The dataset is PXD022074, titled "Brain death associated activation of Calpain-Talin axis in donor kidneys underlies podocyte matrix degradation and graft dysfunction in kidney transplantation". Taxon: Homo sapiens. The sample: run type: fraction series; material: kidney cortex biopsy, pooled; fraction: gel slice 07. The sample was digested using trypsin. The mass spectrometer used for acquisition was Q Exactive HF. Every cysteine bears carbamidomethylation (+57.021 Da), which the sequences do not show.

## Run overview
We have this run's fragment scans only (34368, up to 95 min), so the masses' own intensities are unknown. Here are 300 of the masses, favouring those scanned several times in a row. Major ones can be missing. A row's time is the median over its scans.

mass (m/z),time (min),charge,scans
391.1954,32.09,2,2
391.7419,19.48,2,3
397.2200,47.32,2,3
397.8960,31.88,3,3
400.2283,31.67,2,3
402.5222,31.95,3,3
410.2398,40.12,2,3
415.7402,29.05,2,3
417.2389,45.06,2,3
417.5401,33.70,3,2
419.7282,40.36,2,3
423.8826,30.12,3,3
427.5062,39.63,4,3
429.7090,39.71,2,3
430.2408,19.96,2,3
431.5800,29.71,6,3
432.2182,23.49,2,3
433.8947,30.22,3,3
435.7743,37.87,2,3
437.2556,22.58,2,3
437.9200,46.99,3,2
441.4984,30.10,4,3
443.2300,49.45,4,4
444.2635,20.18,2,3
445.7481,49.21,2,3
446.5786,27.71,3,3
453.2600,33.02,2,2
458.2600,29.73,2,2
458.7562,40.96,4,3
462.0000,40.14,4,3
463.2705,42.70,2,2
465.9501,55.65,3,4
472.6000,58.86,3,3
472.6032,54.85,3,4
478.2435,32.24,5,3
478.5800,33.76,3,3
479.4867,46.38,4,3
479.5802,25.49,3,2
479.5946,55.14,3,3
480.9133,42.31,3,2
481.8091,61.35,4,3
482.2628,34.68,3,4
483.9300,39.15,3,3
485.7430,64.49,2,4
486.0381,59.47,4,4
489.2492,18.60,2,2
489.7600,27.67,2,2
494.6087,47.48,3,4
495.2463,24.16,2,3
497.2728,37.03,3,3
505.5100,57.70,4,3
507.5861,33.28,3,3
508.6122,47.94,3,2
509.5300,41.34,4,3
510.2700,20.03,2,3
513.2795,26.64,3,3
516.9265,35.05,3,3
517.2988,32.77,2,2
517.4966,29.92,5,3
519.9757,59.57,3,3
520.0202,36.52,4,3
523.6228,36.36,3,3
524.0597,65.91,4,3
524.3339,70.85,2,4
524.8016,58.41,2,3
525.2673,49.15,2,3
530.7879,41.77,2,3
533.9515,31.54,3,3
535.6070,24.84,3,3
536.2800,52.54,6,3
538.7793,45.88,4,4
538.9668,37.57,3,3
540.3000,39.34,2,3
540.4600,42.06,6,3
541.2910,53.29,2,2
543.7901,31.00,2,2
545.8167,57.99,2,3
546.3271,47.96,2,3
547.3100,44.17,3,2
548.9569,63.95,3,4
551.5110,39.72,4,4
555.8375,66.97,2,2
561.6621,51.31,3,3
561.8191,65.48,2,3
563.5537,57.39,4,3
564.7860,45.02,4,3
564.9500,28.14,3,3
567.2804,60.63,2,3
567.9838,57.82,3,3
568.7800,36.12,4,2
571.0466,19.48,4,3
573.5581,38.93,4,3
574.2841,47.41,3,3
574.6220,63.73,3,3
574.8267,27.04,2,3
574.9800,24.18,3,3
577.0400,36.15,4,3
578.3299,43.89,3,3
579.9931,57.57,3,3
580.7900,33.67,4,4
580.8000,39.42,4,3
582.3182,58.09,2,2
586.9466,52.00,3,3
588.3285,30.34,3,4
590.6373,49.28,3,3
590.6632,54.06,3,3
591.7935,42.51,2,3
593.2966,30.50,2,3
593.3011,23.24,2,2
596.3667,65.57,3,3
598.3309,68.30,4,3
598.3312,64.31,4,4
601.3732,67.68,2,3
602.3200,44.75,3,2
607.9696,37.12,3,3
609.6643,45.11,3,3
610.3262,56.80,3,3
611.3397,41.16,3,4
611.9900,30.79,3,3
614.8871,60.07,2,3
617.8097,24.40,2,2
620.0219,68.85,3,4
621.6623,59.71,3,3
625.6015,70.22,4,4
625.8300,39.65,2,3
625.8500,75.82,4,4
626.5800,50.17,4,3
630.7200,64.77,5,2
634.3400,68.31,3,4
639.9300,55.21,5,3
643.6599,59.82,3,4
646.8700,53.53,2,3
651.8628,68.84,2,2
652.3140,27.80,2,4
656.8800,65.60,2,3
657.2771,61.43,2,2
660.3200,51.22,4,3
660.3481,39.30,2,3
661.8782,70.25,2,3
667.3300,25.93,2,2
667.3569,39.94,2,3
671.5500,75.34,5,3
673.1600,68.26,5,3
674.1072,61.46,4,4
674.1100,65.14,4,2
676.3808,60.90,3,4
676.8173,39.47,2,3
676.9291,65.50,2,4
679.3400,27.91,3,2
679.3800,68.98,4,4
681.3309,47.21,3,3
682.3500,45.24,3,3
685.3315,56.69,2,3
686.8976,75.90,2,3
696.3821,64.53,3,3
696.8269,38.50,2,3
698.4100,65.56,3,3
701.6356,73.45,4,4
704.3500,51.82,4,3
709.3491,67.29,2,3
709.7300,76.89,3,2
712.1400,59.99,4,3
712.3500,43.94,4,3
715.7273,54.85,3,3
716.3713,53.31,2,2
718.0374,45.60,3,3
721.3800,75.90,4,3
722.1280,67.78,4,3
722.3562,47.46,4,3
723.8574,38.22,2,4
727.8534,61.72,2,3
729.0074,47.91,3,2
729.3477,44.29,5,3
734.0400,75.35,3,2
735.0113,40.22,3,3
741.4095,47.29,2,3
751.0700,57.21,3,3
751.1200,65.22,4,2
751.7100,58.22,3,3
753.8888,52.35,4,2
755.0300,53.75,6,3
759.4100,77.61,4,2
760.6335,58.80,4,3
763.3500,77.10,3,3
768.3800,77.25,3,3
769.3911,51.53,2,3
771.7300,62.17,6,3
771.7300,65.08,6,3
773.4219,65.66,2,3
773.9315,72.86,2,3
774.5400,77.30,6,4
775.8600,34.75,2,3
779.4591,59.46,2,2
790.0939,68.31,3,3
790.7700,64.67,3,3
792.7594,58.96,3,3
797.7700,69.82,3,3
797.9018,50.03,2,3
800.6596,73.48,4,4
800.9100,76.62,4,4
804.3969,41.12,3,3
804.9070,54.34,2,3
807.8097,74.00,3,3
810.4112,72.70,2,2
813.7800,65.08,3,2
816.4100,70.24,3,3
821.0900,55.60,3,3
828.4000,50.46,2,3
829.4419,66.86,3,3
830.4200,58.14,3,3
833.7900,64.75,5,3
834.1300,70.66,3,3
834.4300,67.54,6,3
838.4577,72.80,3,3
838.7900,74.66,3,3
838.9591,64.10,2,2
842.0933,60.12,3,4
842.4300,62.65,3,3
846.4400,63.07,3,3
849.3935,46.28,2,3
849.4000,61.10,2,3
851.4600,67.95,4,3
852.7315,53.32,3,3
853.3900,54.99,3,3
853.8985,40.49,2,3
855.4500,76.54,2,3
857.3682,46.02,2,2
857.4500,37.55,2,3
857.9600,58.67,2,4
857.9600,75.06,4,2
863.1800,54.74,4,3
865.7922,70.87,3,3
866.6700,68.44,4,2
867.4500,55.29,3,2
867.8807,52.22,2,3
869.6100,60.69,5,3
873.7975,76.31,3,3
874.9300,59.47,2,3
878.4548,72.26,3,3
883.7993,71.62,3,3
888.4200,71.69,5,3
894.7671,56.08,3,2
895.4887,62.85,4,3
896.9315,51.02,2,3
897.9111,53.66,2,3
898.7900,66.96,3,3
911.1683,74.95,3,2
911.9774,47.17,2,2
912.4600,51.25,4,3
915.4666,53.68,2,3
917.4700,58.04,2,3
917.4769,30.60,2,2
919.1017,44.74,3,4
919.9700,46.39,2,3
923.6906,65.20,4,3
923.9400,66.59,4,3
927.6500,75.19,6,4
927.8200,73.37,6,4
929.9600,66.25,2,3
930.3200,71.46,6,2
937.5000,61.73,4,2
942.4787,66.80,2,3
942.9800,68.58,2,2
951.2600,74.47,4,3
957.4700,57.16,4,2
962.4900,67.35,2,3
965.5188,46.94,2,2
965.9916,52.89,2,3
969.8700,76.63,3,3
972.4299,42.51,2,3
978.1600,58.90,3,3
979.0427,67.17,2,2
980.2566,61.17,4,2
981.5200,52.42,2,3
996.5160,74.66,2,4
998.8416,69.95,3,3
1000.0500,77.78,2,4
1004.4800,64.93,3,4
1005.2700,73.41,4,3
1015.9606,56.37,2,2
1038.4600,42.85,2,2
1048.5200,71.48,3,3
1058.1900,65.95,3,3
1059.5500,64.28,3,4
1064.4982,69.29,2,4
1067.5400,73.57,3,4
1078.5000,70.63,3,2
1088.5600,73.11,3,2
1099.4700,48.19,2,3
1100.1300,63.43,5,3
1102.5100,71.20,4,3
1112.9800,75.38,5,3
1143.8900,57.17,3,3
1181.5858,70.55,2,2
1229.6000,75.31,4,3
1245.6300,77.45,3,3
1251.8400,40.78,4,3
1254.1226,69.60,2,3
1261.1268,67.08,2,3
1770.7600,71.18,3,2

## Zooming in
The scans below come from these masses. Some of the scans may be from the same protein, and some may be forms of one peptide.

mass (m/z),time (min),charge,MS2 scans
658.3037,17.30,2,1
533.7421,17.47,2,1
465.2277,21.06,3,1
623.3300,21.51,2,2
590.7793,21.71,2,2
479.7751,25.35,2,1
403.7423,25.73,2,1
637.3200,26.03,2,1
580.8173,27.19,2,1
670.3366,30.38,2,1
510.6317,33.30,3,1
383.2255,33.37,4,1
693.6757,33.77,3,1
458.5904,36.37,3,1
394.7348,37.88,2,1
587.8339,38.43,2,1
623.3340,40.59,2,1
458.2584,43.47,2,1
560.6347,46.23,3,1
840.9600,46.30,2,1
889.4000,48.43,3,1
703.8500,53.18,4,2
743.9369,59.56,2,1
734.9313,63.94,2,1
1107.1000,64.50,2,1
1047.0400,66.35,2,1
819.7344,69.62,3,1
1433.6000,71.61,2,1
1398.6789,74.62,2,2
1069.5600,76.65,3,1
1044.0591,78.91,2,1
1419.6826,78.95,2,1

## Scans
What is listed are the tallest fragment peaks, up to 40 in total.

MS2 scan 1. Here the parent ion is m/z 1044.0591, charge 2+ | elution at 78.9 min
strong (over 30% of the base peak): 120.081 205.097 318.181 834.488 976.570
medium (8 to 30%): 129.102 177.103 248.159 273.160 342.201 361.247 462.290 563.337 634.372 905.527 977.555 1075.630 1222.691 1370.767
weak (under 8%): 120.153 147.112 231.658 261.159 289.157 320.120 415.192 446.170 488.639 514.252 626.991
Fragment assignments: 147.112 -> y1 +K; 248.159 -> y2 +T; 361.247 -> y3 +L; 462.290 -> y4 +T; 563.337 -> y5 +T; 634.372 -> y6 +A; 834.488 -> y8 +SL; 905.527 -> y9 +A; 976.570 -> y10 +A; 1075.630 -> y11 +V; 1222.691 -> y12 +F; 205.097 -> b2 +GF; 318.181 -> b3 +L; 129.102 -> y1-H2O; 177.103 -> a2; 261.159 -> int(FL); 320.120 -> int(GDF); 342.201 -> int(LLD); 120.081 -> immonium F
Best hit: GFLLDGDFFVAASLATTLTK
Assignment confidence: secure
From: Coatomer subunit beta (COPB1, P53618)

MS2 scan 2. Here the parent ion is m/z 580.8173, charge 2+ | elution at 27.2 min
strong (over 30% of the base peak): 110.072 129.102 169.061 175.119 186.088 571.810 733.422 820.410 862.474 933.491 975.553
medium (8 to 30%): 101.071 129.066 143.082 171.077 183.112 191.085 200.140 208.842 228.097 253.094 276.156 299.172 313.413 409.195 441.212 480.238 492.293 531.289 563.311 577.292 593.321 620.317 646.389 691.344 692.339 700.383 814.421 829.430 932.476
Fragment assignments: 276.156 -> y2 +EK; 646.389 -> y5 +TLR; 733.422 -> y6 +S; 975.553 -> y8 +LE; 186.088 -> b2 +GQ; 299.172 -> b3 +L; 129.102 -> y1-H2O; 169.061 -> b2-NH3; 571.810 -> prec-H2O++; 101.071 -> immonium Q
Best hit: GQLESTLREK
Assignment confidence: secure
From: Rab GTPase-binding effector protein 1 (RABEP1, Q15276)

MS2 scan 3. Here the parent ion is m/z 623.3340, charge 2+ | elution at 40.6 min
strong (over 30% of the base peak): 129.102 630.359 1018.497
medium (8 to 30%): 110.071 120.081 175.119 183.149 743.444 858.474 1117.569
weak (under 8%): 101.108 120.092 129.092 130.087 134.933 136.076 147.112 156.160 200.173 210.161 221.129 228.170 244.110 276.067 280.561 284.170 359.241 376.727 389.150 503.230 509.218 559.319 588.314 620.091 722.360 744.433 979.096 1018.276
Fragment assignments: 175.119 -> y1 +R; 359.241 -> y3 +LA; 559.319 -> y5 +AE; 630.359 -> y6 +A; 743.444 -> y7 +I; 858.474 -> y8 +D; 1018.497 -> y9 +C; 1117.569 -> y10 +V; 228.170 -> b2 +KV; 503.230 -> b4 +CD; 210.161 -> b2-H2O; 101.108 -> a1; 200.173 -> a2; 276.067 -> int(CD); 389.150 -> int(CDI)
Best hit: KVCDIAAELAR
Assignment confidence: secure
From: Importin-5 (IPO5, O00410)

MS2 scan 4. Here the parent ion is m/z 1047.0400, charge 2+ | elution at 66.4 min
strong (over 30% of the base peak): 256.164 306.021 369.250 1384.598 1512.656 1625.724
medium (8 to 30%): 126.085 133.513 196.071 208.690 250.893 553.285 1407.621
Fragment assignments: 1384.598 -> y13; 1512.656 -> y15 +GA; 256.164 -> b3 +GVV; 369.250 -> b4 +I
Best hit: GVVIVLGAGDTAFDCATSALR
Assignment confidence: uncertain
From: Dihydropyrimidine dehydrogenase [NADP(+)] (DPYD, Q12882), if the peptide is right

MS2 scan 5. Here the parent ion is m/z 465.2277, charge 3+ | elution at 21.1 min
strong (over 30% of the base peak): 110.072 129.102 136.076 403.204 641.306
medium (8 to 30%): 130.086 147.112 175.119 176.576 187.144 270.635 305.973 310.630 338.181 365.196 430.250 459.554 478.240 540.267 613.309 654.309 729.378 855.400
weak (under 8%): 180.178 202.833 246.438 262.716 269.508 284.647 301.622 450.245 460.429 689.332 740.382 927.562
Fragment assignments: 175.119 -> y1 +R; 403.204 -> y3 +NN; 540.267 -> y4 +H; 270.635 -> y4++; 654.309 -> y5 +N; 478.240 -> b4; 641.306 -> b5 +Y; 740.382 -> b6 +V; 450.245 -> a4; 613.309 -> a5; 459.554 -> prec-NH3+++; 110.072 -> immonium H; 136.076 -> immonium Y
Best hit: GRTYYVNHNNR
Assignment confidence: secure
From: E3 ubiquitin-protein ligase NEDD4-like (NEDD4L, Q96PU5)

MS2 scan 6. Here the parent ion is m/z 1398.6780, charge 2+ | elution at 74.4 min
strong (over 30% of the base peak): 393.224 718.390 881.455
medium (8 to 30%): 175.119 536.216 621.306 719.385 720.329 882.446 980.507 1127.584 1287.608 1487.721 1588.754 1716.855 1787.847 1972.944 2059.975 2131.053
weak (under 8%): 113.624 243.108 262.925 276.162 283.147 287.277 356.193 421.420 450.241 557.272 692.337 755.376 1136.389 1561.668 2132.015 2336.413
Fragment assignments: 175.119 -> y1 +R; 393.224 -> y3 +FA; 718.390 -> y6 +PLD; 881.455 -> y7 +Y; 980.507 -> y8 +V; 1127.584 -> y9 +F; 1287.608 -> y10 +C; 1487.721 -> y12 +SL; 1588.754 -> y13 +T; 1716.855 -> y15 +GA; 1787.847 -> y16 +A; 1972.944 -> y19 +GGA; 2059.975 -> y20 +S; 2131.053 -> y21 +A; 536.216 -> b5-NH3; 720.329 -> b7-NH3; 283.147 -> a2; 243.108 -> int(AGN); 356.193 -> int(AGNL)
Best hit: YFAGNLASGGAAGATSLCFVYPLDFAR
Assignment confidence: secure
From: ADP/ATP translocase 2 (SLC25A5, P05141) (or a close relative)

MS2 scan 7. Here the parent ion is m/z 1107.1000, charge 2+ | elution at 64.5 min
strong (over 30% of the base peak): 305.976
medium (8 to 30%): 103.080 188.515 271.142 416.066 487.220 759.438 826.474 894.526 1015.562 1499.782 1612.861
Fragment assignments: 759.438 -> y7; 1015.562 -> y9 +QQ; 271.142 -> b3 +AQA; 487.220 -> b5 +SE; 826.474 -> b8 +ILL
Best hit: AQASEILLEELQQGLSQAKR as its M+1 isotope
Assignment confidence: probable
From: Rab GTPase-binding effector protein 1 (RABEP1, Q15276)

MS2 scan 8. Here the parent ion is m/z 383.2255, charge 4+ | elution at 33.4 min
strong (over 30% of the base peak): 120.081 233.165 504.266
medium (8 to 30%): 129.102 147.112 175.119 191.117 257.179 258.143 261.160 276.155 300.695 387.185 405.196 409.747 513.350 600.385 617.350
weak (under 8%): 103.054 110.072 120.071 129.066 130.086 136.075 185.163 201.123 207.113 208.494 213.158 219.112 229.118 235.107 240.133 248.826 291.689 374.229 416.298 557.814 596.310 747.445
Fragment assignments: 175.119 -> y1 +R; 416.298 -> y3 +LK; 513.350 -> y4 +P; 257.179 -> y4++; 600.385 -> y5 +S; 300.695 -> y5++; 747.445 -> y6 +F; 374.229 -> y6++; 409.747 -> y7++ +A; 291.689 -> y5-H2O++; 191.117 -> int(AF-CO); 207.113 -> int(FS-CO); 219.112 -> int(AF); 235.107 -> int(FS); 240.133 -> int(KE-H2O); 258.143 -> int(KE); 120.081 -> immonium F
Best hit: LKEQNVAFSPLKR
Assignment confidence: secure
From: Dihydropyrimidine dehydrogenase [NADP(+)] (DPYD, Q12882)

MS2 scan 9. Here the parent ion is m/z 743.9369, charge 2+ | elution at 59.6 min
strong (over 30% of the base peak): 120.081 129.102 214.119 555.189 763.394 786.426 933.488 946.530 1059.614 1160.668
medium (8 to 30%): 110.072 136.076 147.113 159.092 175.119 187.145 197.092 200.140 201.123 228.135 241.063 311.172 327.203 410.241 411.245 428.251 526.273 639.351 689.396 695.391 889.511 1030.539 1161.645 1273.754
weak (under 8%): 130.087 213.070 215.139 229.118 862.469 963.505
Fragment assignments: 147.113 -> y1 +K; 689.396 -> y5; 889.511 -> y7 +SI; 946.530 -> y8 +G; 1059.614 -> y9 +L; 1160.668 -> y10 +T; 1273.754 -> y11 +L; 214.119 -> b2 +VN; 327.203 -> b3 +L; 428.251 -> b4 +T; 129.102 -> y1-H2O; 130.087 -> y1-NH3; 197.092 -> b2-NH3; 410.241 -> b4-H2O; 187.145 -> int(LT-CO); 200.140 -> int(NL-CO); 201.123 -> int(SI); 215.139 -> int(LT); 228.135 -> int(NL); 159.092 -> immonium W
Best hit: VNLTLGSIWDKIK
Assignment confidence: secure
From: Isoform 2 of Neutral alpha-glucosidase AB (GANAB, Q14697-2)

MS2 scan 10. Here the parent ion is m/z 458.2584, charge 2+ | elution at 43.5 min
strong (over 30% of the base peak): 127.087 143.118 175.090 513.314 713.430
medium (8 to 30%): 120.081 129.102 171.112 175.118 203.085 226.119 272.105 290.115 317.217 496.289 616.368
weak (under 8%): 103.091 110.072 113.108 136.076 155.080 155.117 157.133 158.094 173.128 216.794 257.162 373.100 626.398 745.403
Fragment assignments: 175.118 -> y1 +R; 513.314 -> y4 +PQI; 257.162 -> y4++; 626.398 -> y5 +I; 713.430 -> y6 +S; 203.085 -> b2 +AM; 290.115 -> b3 +S; 158.094 -> y1-NH3; 496.289 -> y4-NH3; 272.105 -> b3-H2O; 175.090 -> a2; 226.119 -> int(PQ)
Best hit: AMSIPQIR
Assignment confidence: secure
From: Dihydropyrimidine dehydrogenase [NADP(+)] (DPYD, Q12882)

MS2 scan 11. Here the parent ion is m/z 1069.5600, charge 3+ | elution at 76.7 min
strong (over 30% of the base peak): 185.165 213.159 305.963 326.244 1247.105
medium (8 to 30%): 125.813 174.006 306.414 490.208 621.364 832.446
Fragment assignments: 832.446 -> y6; 1247.105 -> y21++; 213.159 -> b2 +VL; 326.244 -> b3 +L; 185.165 -> a2
Best hit: VLLLFQPN[Deamidated]ELQAMVIGNTNYDWKELEK
Assignment confidence: outside chance
Lower-ranked matches: VLLLFQPNELQAMVIGN[Deamidated]TNYDWKELEK (outside chance); VLLLFQPNELQAMVIGNTN[Deamidated]YDWKELEK (outside chance); VLLLFQPNELQAMVIGNTNYDWKELEK as its M+1 isotope (outside chance)
Deamidation and a 13C precursor both add about 1 Da.
From: Probable E3 ubiquitin-protein ligase HERC4 (HERC4, Q5GLZ8), if the peptide is right

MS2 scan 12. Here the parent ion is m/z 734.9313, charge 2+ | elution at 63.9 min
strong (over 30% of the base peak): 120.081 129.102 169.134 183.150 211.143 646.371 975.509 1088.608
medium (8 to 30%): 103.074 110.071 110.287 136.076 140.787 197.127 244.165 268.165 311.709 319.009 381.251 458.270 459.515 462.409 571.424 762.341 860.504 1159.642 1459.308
Fragment assignments: 646.371 -> y5; 860.504 -> y7 +TI; 975.509 -> y8 +D; 1088.608 -> y9 +L; 1159.642 -> y10 +A; 211.143 -> b2 +IP; 381.251 -> b4 +VA; 183.150 -> a2; 169.134 -> int(PV-CO); 197.127 -> int(PV); 268.165 -> int(PVA); 120.081 -> immonium F
Best hit: IPVALDTIPVFQR
Assignment confidence: secure
From: Neutral alpha-glucosidase C (GANC, Q8TET4)

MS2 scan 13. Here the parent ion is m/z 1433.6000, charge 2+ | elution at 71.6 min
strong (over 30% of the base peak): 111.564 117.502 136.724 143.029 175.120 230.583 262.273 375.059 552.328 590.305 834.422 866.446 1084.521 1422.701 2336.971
Fragment assignments: 175.120 -> y1 +R; 590.305 -> y5; 834.422 -> y7 +MI; 1084.521 -> y9 +SY; 1422.701 -> y12 +PQI
Best hit: TQTDFNDM[Oxidation]EDDDPQISYMISAWAR as its M+1 isotope
Assignment confidence: uncertain
Lower-ranked matches: TQTDFN[Deamidated]DM[Oxidation]EDDDPQISYMISAWAR (outside chance); TQ[Deamidated]TDFNDM[Oxidation]EDDDPQISYMISAWAR (outside chance)
Deamidation and a 13C precursor both add about 1 Da.
From: Importin-5 (IPO5, O00410), if the peptide is right

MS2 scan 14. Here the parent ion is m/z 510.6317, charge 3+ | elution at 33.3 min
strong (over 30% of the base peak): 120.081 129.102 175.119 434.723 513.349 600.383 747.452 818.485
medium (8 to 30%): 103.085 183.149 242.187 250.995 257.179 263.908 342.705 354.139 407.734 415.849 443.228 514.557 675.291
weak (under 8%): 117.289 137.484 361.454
The same neutral mass as scan 8, at another charge and at about the same time. Recurring here: scan 8's y1, y4, y4++, y5 and y6.
Fragment assignments: 175.119 -> y1 +R; 513.349 -> y4 +PLK; 257.179 -> y4++; 600.383 -> y5 +S; 747.452 -> y6 +F; 818.485 -> y7 +A; 242.187 -> b2 +LK; 120.081 -> immonium F
Best hit: LKEQNVAFSPLKR
Assignment confidence: secure
From: Dihydropyrimidine dehydrogenase [NADP(+)] (DPYD, Q12882)

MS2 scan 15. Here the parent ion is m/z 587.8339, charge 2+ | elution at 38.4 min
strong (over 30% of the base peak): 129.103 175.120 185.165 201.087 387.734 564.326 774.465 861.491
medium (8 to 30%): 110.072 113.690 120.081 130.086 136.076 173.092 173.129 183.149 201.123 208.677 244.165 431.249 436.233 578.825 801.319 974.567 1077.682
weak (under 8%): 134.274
Fragment assignments: 175.120 -> y1 +R; 436.233 -> y3 +FN; 564.326 -> y4 +K; 774.465 -> y6 +PI; 387.734 -> y6++; 861.491 -> y7 +S; 431.249 -> y7++; 974.567 -> y8 +L; 201.087 -> b2 +EA; 173.092 -> a2; 578.825 -> prec-H2O++; 173.129 -> int(LS-CO); 201.123 -> int(LS); 120.081 -> immonium F
Best hit: EALSPIKFNR
Assignment confidence: secure
From: Dihydropyrimidine dehydrogenase [NADP(+)] (DPYD, Q12882)

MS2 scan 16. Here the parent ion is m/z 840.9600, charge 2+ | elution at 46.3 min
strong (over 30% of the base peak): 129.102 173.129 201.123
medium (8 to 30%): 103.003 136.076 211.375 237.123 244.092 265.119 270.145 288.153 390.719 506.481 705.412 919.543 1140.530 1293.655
Fragment assignments: 705.412 -> y6; 919.543 -> y8 +TL; 201.123 -> b2 +SL; 288.153 -> b3 +S; 129.102 -> y1-H2O; 270.145 -> b3-H2O; 173.129 -> a2; 244.092 -> int(NE)
Best hit: SLSVNEMTLSTLKEK as its M+1 isotope
Assignment confidence: probable
From: Dihydropyrimidine dehydrogenase [NADP(+)] (DPYD, Q12882)

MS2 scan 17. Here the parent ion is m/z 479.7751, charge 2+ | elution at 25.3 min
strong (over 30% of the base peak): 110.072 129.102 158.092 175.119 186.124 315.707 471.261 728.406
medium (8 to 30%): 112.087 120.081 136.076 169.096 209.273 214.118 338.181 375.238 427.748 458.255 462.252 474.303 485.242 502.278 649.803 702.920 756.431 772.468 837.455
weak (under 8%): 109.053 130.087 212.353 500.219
Fragment assignments: 175.119 -> y1 +R; 375.238 -> y3 +SI; 474.303 -> y4 +V; 315.707 -> y5++ +R; 214.118 -> b2 +NV; 485.242 -> b4 +DR; 158.092 -> y1-NH3; 728.406 -> y6-NH3; 186.124 -> a2; 471.261 -> prec-NH3++; 112.087 -> immonium R-NH3
Best hit: NVDRVSIR
Assignment confidence: probable
From: Polymeric immunoglobulin receptor (PIGR, P01833)

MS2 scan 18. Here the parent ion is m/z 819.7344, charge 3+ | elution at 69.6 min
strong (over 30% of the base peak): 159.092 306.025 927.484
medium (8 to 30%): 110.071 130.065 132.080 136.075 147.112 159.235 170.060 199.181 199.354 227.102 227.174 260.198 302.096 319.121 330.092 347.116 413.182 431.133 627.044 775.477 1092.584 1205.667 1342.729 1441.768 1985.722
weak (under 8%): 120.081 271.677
Fragment assignments: 147.112 -> y1 +K; 260.198 -> y2 +L; 775.477 -> y7; 1092.584 -> y10 +DTT; 1205.667 -> y11 +I; 1342.729 -> y12 +H; 927.484 -> y16++; 347.116 -> b2 +WC; 319.121 -> a2; 199.181 -> int(LL-CO); 227.102 -> int(PE); 227.174 -> int(LL); 413.182 -> int(PEW); 110.071 -> immonium H; 120.081 -> immonium F; 159.092 -> immonium W
Best hit: WCEQPEWVHIDTTPFASLLK
Assignment confidence: probable
From: Glucose-6-phosphatase catalytic subunit 1 (G6PC1, P35575)

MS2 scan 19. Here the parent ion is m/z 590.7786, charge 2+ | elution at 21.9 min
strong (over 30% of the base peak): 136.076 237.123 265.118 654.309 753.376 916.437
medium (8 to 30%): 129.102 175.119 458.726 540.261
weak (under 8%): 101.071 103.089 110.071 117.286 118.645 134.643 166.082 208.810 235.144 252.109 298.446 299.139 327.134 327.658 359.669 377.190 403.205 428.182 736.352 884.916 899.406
Against scan 5, this peptide measures about 213.12 Da lighter. Recurring here: scan 5's y1, y3, y4 and y5. Moved by the same mass: scan 5's b4 to 265.118 (b2 here), b5 to 428.182 (b3 here).
Fragment assignments: 175.119 -> y1 +R; 403.205 -> y3 +NN; 540.261 -> y4 +H; 654.309 -> y5 +N; 327.658 -> y5++; 753.376 -> y6 +V; 377.190 -> y6++; 916.437 -> y7 +Y; 458.726 -> y7++; 265.118 -> b2 +TY; 428.182 -> b3 +Y; 736.352 -> y6-NH3; 899.406 -> y7-NH3; 237.123 -> a2; 252.109 -> int(NH); 299.139 -> int(YY-CO); 327.134 -> int(YY); 110.071 -> immonium H; 136.076 -> immonium Y
Best hit: TYYVNHNNR
Assignment confidence: secure
From: E3 ubiquitin-protein ligase NEDD4-like (NEDD4L, Q96PU5)

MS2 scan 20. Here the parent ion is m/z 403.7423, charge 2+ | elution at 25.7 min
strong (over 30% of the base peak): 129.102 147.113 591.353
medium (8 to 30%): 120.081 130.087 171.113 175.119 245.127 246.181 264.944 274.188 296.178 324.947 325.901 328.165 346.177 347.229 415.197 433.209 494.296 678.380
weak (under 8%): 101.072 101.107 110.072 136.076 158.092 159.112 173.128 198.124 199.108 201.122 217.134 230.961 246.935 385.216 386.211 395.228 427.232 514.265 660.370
Fragment assignments: 147.113 -> y1 +K; 246.181 -> y2 +V; 347.229 -> y3 +T; 494.296 -> y4 +F; 591.353 -> y5 +P; 296.178 -> y5++; 678.380 -> y6 +S; 660.370 -> b6; 129.102 -> y1-H2O; 130.087 -> y1-NH3; 198.124 -> b2-H2O; 199.108 -> b2-NH3; 101.107 -> a1; 395.228 -> prec-NH3++; 328.165 -> int(PFT-H2O); 346.177 -> int(PFT); 433.209 -> int(SPFT); 120.081 -> immonium F
Best hit: KSPFTVK
Assignment confidence: secure
From: Probable E3 ubiquitin-protein ligase HERC4 (HERC4, Q5GLZ8)

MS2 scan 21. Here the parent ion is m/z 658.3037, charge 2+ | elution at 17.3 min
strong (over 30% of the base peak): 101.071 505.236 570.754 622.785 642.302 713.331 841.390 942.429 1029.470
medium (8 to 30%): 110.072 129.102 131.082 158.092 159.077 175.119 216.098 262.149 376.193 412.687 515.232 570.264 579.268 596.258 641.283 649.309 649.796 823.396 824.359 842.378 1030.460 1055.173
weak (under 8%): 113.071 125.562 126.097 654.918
Fragment assignments: 175.119 -> y1 +R; 262.149 -> y2 +S; 376.193 -> y3 +N; 505.236 -> y4 +E; 713.331 -> y6 +AH; 841.390 -> y7 +Q; 942.429 -> y8 +T; 1029.470 -> y9 +S; 579.268 -> y10++ +Q; 622.785 -> y11++ +S; 159.077 -> b2 +AS; 158.092 -> y1-NH3; 824.359 -> y7-NH3; 412.687 -> y7-NH3++; 570.264 -> y10-H2O++; 570.754 -> y10-NH3++; 131.082 -> a2; 216.098 -> int(SQ); 101.071 -> immonium Q; 110.072 -> immonium H
Best hit: ASQSTQAHENSR
Assignment confidence: secure
From: Coronin-7 (CORO7, P57737)

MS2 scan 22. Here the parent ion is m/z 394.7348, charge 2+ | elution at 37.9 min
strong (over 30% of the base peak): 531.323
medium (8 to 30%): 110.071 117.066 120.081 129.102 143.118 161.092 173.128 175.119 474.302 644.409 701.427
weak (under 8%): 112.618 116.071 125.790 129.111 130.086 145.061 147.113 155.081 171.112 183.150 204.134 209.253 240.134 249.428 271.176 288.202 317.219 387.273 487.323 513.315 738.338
Fragment assignments: 175.119 -> y1 +R; 288.202 -> y2 +L; 387.273 -> y3 +V; 474.302 -> y4 +S; 531.323 -> y5 +G; 644.409 -> y6 +L; 701.427 -> y7 +G; 145.061 -> b2 +SG; 271.176 -> y2-NH3; 513.315 -> y5-H2O; 240.134 -> b3-H2O; 117.066 -> a2; 143.118 -> int(GL-CO); 171.112 -> int(GL)
Best hit: SGLGSVLR
Assignment confidence: secure
From: GRIP1-associated protein 1 (GRIPAP1, Q4V328)

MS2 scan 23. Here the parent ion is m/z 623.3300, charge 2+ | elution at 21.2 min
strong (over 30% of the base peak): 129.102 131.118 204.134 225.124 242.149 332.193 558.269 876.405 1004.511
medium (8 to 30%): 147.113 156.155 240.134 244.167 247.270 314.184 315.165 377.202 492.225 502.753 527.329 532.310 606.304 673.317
Fragment assignments: 147.113 -> y1 +K; 204.134 -> y2 +G; 332.193 -> y3 +Q; 532.310 -> y5 +SL; 876.405 -> y8 +DND; 502.753 -> y9++ +K; 242.149 -> b2 +LQ; 129.102 -> y1-H2O; 314.184 -> y3-H2O; 315.165 -> y3-NH3; 558.269 -> y10-NH3++; 225.124 -> b2-NH3
Best hit: LQKDNDSLQGK
Assignment confidence: probable
From: Rab GTPase-binding effector protein 1 (RABEP1, Q15276)

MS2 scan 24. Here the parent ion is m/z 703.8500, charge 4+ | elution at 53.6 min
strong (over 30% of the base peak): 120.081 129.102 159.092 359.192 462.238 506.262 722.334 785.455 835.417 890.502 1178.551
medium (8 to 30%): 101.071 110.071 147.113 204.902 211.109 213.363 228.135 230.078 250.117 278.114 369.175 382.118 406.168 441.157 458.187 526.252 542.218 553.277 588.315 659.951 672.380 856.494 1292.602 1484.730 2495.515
Fragment assignments: 147.113 -> y1 +K; 359.192 -> y3 +PD; 228.135 -> b2 +QV; 462.238 -> b4 +YA; 129.102 -> y1-H2O; 211.109 -> b2-NH3; 101.071 -> a1; 120.081 -> immonium F
Best hit: QVYATMPIN[Deamidated]SFRSGMNSPLRTTPDK
Assignment confidence: outside chance
Lower-ranked matches: QVYATMPINSFRSGMN[Deamidated]SPLRTTPDK (outside chance); QVYATMPINSFRSGMNSPLRTTPDK as its M+1 isotope (outside chance)
Deamidation and a 13C precursor both add about 1 Da.
From: Zinc finger protein 148 (ZNF148, Q9UQR1), if the peptide is right

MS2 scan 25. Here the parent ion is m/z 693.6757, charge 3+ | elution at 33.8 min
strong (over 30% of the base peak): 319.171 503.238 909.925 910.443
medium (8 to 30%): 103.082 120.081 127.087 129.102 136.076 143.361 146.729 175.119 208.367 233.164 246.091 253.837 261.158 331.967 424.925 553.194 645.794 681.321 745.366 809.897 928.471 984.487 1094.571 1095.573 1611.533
Fragment assignments: 175.119 -> y1 +R; 319.171 -> y3 +GS; 503.238 -> y9++; 645.794 -> y12++ +VAD; 681.321 -> y13++ +A; 745.366 -> y14++ +K; 809.897 -> y15++ +E; 909.925 -> y17++ +AE; 261.158 -> b2 +LF; 233.164 -> a2; 120.081 -> immonium F
Best hit: LFAEEKAVADTRDQADGSR
Assignment confidence: probable
From: Polymeric immunoglobulin receptor (PIGR, P01833)

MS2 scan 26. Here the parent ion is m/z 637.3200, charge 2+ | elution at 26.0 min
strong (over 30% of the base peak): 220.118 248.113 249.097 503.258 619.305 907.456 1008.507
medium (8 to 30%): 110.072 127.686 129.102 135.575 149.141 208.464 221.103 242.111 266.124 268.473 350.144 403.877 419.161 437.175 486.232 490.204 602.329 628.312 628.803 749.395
Fragment assignments: 503.258 -> y5; 602.329 -> y6 +V; 749.395 -> y7 +F; 907.456 -> y9 +SA; 1008.507 -> y10 +T; 266.124 -> b2 +QH; 486.232 -> y5-NH3; 248.113 -> b2-H2O; 249.097 -> b2-NH3; 350.144 -> b3-NH3; 437.175 -> b4-NH3; 628.312 -> prec-H2O++; 628.803 -> prec-NH3++; 110.072 -> immonium H
Best hit: QHTSAFVPSSGR
Assignment confidence: probable
From: Probable E3 ubiquitin-protein ligase HERC4 (HERC4, Q5GLZ8)

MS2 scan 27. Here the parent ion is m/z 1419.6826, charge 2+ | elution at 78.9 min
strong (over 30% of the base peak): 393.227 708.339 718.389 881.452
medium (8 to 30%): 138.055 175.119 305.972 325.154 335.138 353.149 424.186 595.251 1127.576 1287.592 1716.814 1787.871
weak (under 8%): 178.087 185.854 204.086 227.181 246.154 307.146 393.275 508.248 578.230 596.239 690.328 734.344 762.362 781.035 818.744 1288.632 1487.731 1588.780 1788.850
Compared with scan 6, the neutral mass is about 42.01 Da heavier. Shared peaks include scan 6's y1, y3, y6, y7, y9, y12, y13 and y16.
Fragment assignments: 175.119 -> y1 +R; 246.154 -> y2 +A; 393.227 -> y3 +F; 508.248 -> y4 +D; 718.389 -> y6 +PL; 881.452 -> y7 +Y; 1127.576 -> y9 +FV; 1487.731 -> y12 +SLC; 1588.780 -> y13 +T; 1716.814 -> y15 +GA; 1787.871 -> y16 +A; 353.149 -> b2 +[Acetyl]-YF; 424.186 -> b3 +A; 595.251 -> b5 +GN; 708.339 -> b6 +L; 335.138 -> b2-H2O; 578.230 -> b5-NH3; 690.328 -> b6-H2O; 178.087 -> a1; 325.154 -> a2
Best hit: [Acetyl]-YFAGNLASGGAAGATSLCFVYPLDFAR
Assignment confidence: probable
From: ADP/ATP translocase 2 (SLC25A5, P05141) (or a close relative)

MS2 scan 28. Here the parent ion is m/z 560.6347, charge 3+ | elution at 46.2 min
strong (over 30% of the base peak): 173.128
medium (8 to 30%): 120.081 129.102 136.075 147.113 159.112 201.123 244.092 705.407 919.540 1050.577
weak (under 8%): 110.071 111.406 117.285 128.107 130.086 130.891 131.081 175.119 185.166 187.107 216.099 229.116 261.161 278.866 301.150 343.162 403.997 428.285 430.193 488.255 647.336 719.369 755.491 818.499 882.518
Fragment assignments: 147.113 -> y1 +K; 705.407 -> y6; 818.499 -> y7 +L; 919.540 -> y8 +T; 1050.577 -> y9 +M; 647.336 -> y11++ +NE; 201.123 -> b2 +SL; 129.102 -> y1-H2O; 130.086 -> y1-NH3; 173.128 -> a2; 159.112 -> int(SV-CO); 187.107 -> int(SV); 216.099 -> int(NE-CO); 244.092 -> int(NE); 301.150 -> int(SVN); 343.162 -> int(VNE); 430.193 -> int(SVNE)
Best hit: SLSVNEMTLSTLKEK
Assignment confidence: secure
From: Dihydropyrimidine dehydrogenase [NADP(+)] (DPYD, Q12882)

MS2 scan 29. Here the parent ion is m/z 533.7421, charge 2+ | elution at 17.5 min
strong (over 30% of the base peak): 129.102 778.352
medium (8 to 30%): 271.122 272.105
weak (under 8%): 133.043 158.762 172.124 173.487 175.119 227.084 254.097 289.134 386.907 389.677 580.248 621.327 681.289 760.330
Fragment assignments: 175.119 -> y1 +R; 580.248 -> y5; 681.289 -> y6 +T; 778.352 -> y7 +P; 389.677 -> y7++; 289.134 -> b2 +CK; 760.330 -> y7-H2O; 271.122 -> b2-H2O; 272.105 -> b2-NH3; 133.043 -> a1
Best hit: CKPTCSGTR
Assignment confidence: secure
From: Uromodulin (UMOD, P07911)

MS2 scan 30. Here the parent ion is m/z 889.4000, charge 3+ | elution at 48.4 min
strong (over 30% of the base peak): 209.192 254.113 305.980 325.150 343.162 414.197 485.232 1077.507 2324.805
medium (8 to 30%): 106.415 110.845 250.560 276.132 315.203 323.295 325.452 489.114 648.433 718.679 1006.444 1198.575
Fragment assignments: -
Best hit: unassigned

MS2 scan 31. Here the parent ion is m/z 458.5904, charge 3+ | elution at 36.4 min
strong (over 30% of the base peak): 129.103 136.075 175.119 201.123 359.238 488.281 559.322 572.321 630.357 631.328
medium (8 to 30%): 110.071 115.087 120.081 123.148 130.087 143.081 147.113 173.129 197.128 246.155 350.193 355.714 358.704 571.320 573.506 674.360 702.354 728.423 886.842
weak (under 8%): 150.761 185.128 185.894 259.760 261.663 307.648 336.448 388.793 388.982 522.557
Against scan 3, the neutral mass is about 128.10 Da heavier. Recurring here: that scan's y1, y3, y5 and y6. Shifted by that mass: scan 3's b4 to 631.328 (b5 here).
Fragment assignments: 175.119 -> y1 +R; 246.155 -> y2 +A; 359.238 -> y3 +L; 488.281 -> y4 +E; 559.322 -> y5 +A; 630.357 -> y6 +A; 129.103 -> b2++ +KK; 631.328 -> b5 +VCD; 307.648 -> b5-NH3++; 115.087 -> int(AA-CO); 143.081 -> int(AA); 185.128 -> int(IA)
Best hit: KKVCDIAAELAR
Assignment confidence: secure
From: Importin-5 (IPO5, O00410)

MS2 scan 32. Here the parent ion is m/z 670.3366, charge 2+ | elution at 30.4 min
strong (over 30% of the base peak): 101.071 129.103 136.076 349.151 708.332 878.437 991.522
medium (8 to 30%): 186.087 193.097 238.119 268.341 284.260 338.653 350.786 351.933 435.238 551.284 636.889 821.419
Fragment assignments: 435.238 -> y3 +CKK; 708.332 -> y6 +GTD; 821.419 -> y7 +L; 878.437 -> y8 +G; 991.522 -> y9 +L; 349.151 -> b3 +YGQ; 129.103 -> y1-H2O; 551.284 -> y10-H2O++; 193.097 -> a2; 186.087 -> int(GQ); 101.071 -> immonium Q; 136.076 -> immonium Y
Best hit: YGQLGLGTDCKK
Assignment confidence: probable
From: Probable E3 ubiquitin-protein ligase HERC4 (HERC4, Q5GLZ8)

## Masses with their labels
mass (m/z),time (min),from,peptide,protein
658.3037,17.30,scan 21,ASQSTQAHENSR,CORO7
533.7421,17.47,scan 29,CKPTCSGTR,UMOD
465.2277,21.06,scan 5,GRTYYVNHNNR,NEDD4L
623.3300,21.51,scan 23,LQKDNDSLQGK,RABEP1
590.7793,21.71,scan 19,TYYVNHNNR,NEDD4L
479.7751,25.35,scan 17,NVDRVSIR,PIGR
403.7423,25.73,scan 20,KSPFTVK,HERC4
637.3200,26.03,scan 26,QHTSAFVPSSGR,HERC4
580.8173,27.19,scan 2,GQLESTLREK,RABEP1
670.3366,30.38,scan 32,YGQLGLGTDCKK,HERC4
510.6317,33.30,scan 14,LKEQNVAFSPLKR,DPYD
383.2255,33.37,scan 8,LKEQNVAFSPLKR,DPYD
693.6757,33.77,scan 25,LFAEEKAVADTRDQADGSR,PIGR
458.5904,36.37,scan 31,KKVCDIAAELAR,IPO5
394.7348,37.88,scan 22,SGLGSVLR,GRIPAP1
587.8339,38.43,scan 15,EALSPIKFNR,DPYD
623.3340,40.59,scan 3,KVCDIAAELAR,IPO5
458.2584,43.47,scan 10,AMSIPQIR,DPYD
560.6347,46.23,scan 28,SLSVNEMTLSTLKEK,DPYD
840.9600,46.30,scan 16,SLSVNEMTLSTLKEK as its M+1 isotope,DPYD
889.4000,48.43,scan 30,unknown,-
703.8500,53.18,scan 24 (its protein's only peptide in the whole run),QVYATMPIN[Deamidated]SFRSGMNSPLRTTPDK (only a guess),"ZNF148, if the peptide is right (rests on one peptide)"
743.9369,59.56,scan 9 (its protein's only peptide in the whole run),VNLTLGSIWDKIK,GANAB (rests on one peptide)
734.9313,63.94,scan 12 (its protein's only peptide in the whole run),IPVALDTIPVFQR,GANC (rests on one peptide)
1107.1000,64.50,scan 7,AQASEILLEELQQGLSQAKR as its M+1 isotope,RABEP1
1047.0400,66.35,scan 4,GVVIVLGAGDTAFDCATSALR (uncertain),"DPYD, if the peptide is right"
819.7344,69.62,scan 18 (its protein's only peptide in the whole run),WCEQPEWVHIDTTPFASLLK,G6PC1 (rests on one peptide)
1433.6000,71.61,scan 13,TQTDFNDM[Oxidation]EDDDPQISYMISAWAR as its M+1 isotope (only a guess),"IPO5, if the peptide is right"
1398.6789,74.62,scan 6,YFAGNLASGGAAGATSLCFVYPLDFAR,SLC25A5 (or a close relative)
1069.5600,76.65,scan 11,VLLLFQPN[Deamidated]ELQAMVIGNTNYDWKELEK (only a guess),"HERC4, if the peptide is right"
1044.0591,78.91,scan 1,GFLLDGDFFVAASLATTLTK,COPB1
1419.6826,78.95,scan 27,[Acetyl]-YFAGNLASGGAAGATSLCFVYPLDFAR,SLC25A5 (or a close relative)

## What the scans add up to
- Scans 2, 7 and 23: 3 peptides of Rab GTPase-binding effector protein 1 (RABEP1, Q15276). These scans cover residues 603-622, 645-655 and 756-765 of its 862 residues.
- Scans 3 and 31: 2 peptides of Importin-5 (IPO5, O00410). These scans cover residues 107-118 of its 1097 residues. Scan 13 may belong here too.
- Scans 5 and 19: 2 peptides of E3 ubiquitin-protein ligase NEDD4-like (NEDD4L, Q96PU5). These scans cover residues 207-217 of its 975 residues.
- Scans 8, 10, 14, 15, 16 and 28: 4 peptides of Dihydropyrimidine dehydrogenase [NADP(+)] (DPYD, Q12882). These scans cover residues 165-172, 260-274, 449-458 and 897-909 of its 1025 residues. Scan 4 may belong here too.
- Scans 17 and 25: 2 peptides of Polymeric immunoglobulin receptor (PIGR, P01833). These scans cover residues 604-622 and 668-675 of its 764 residues.
- Scans 20, 26 and 32: 3 peptides of Probable E3 ubiquitin-protein ligase HERC4 (HERC4, Q5GLZ8). These scans cover residues 166-177, 304-315 and 336-342 of its 1057 residues. Scan 11 may belong here too.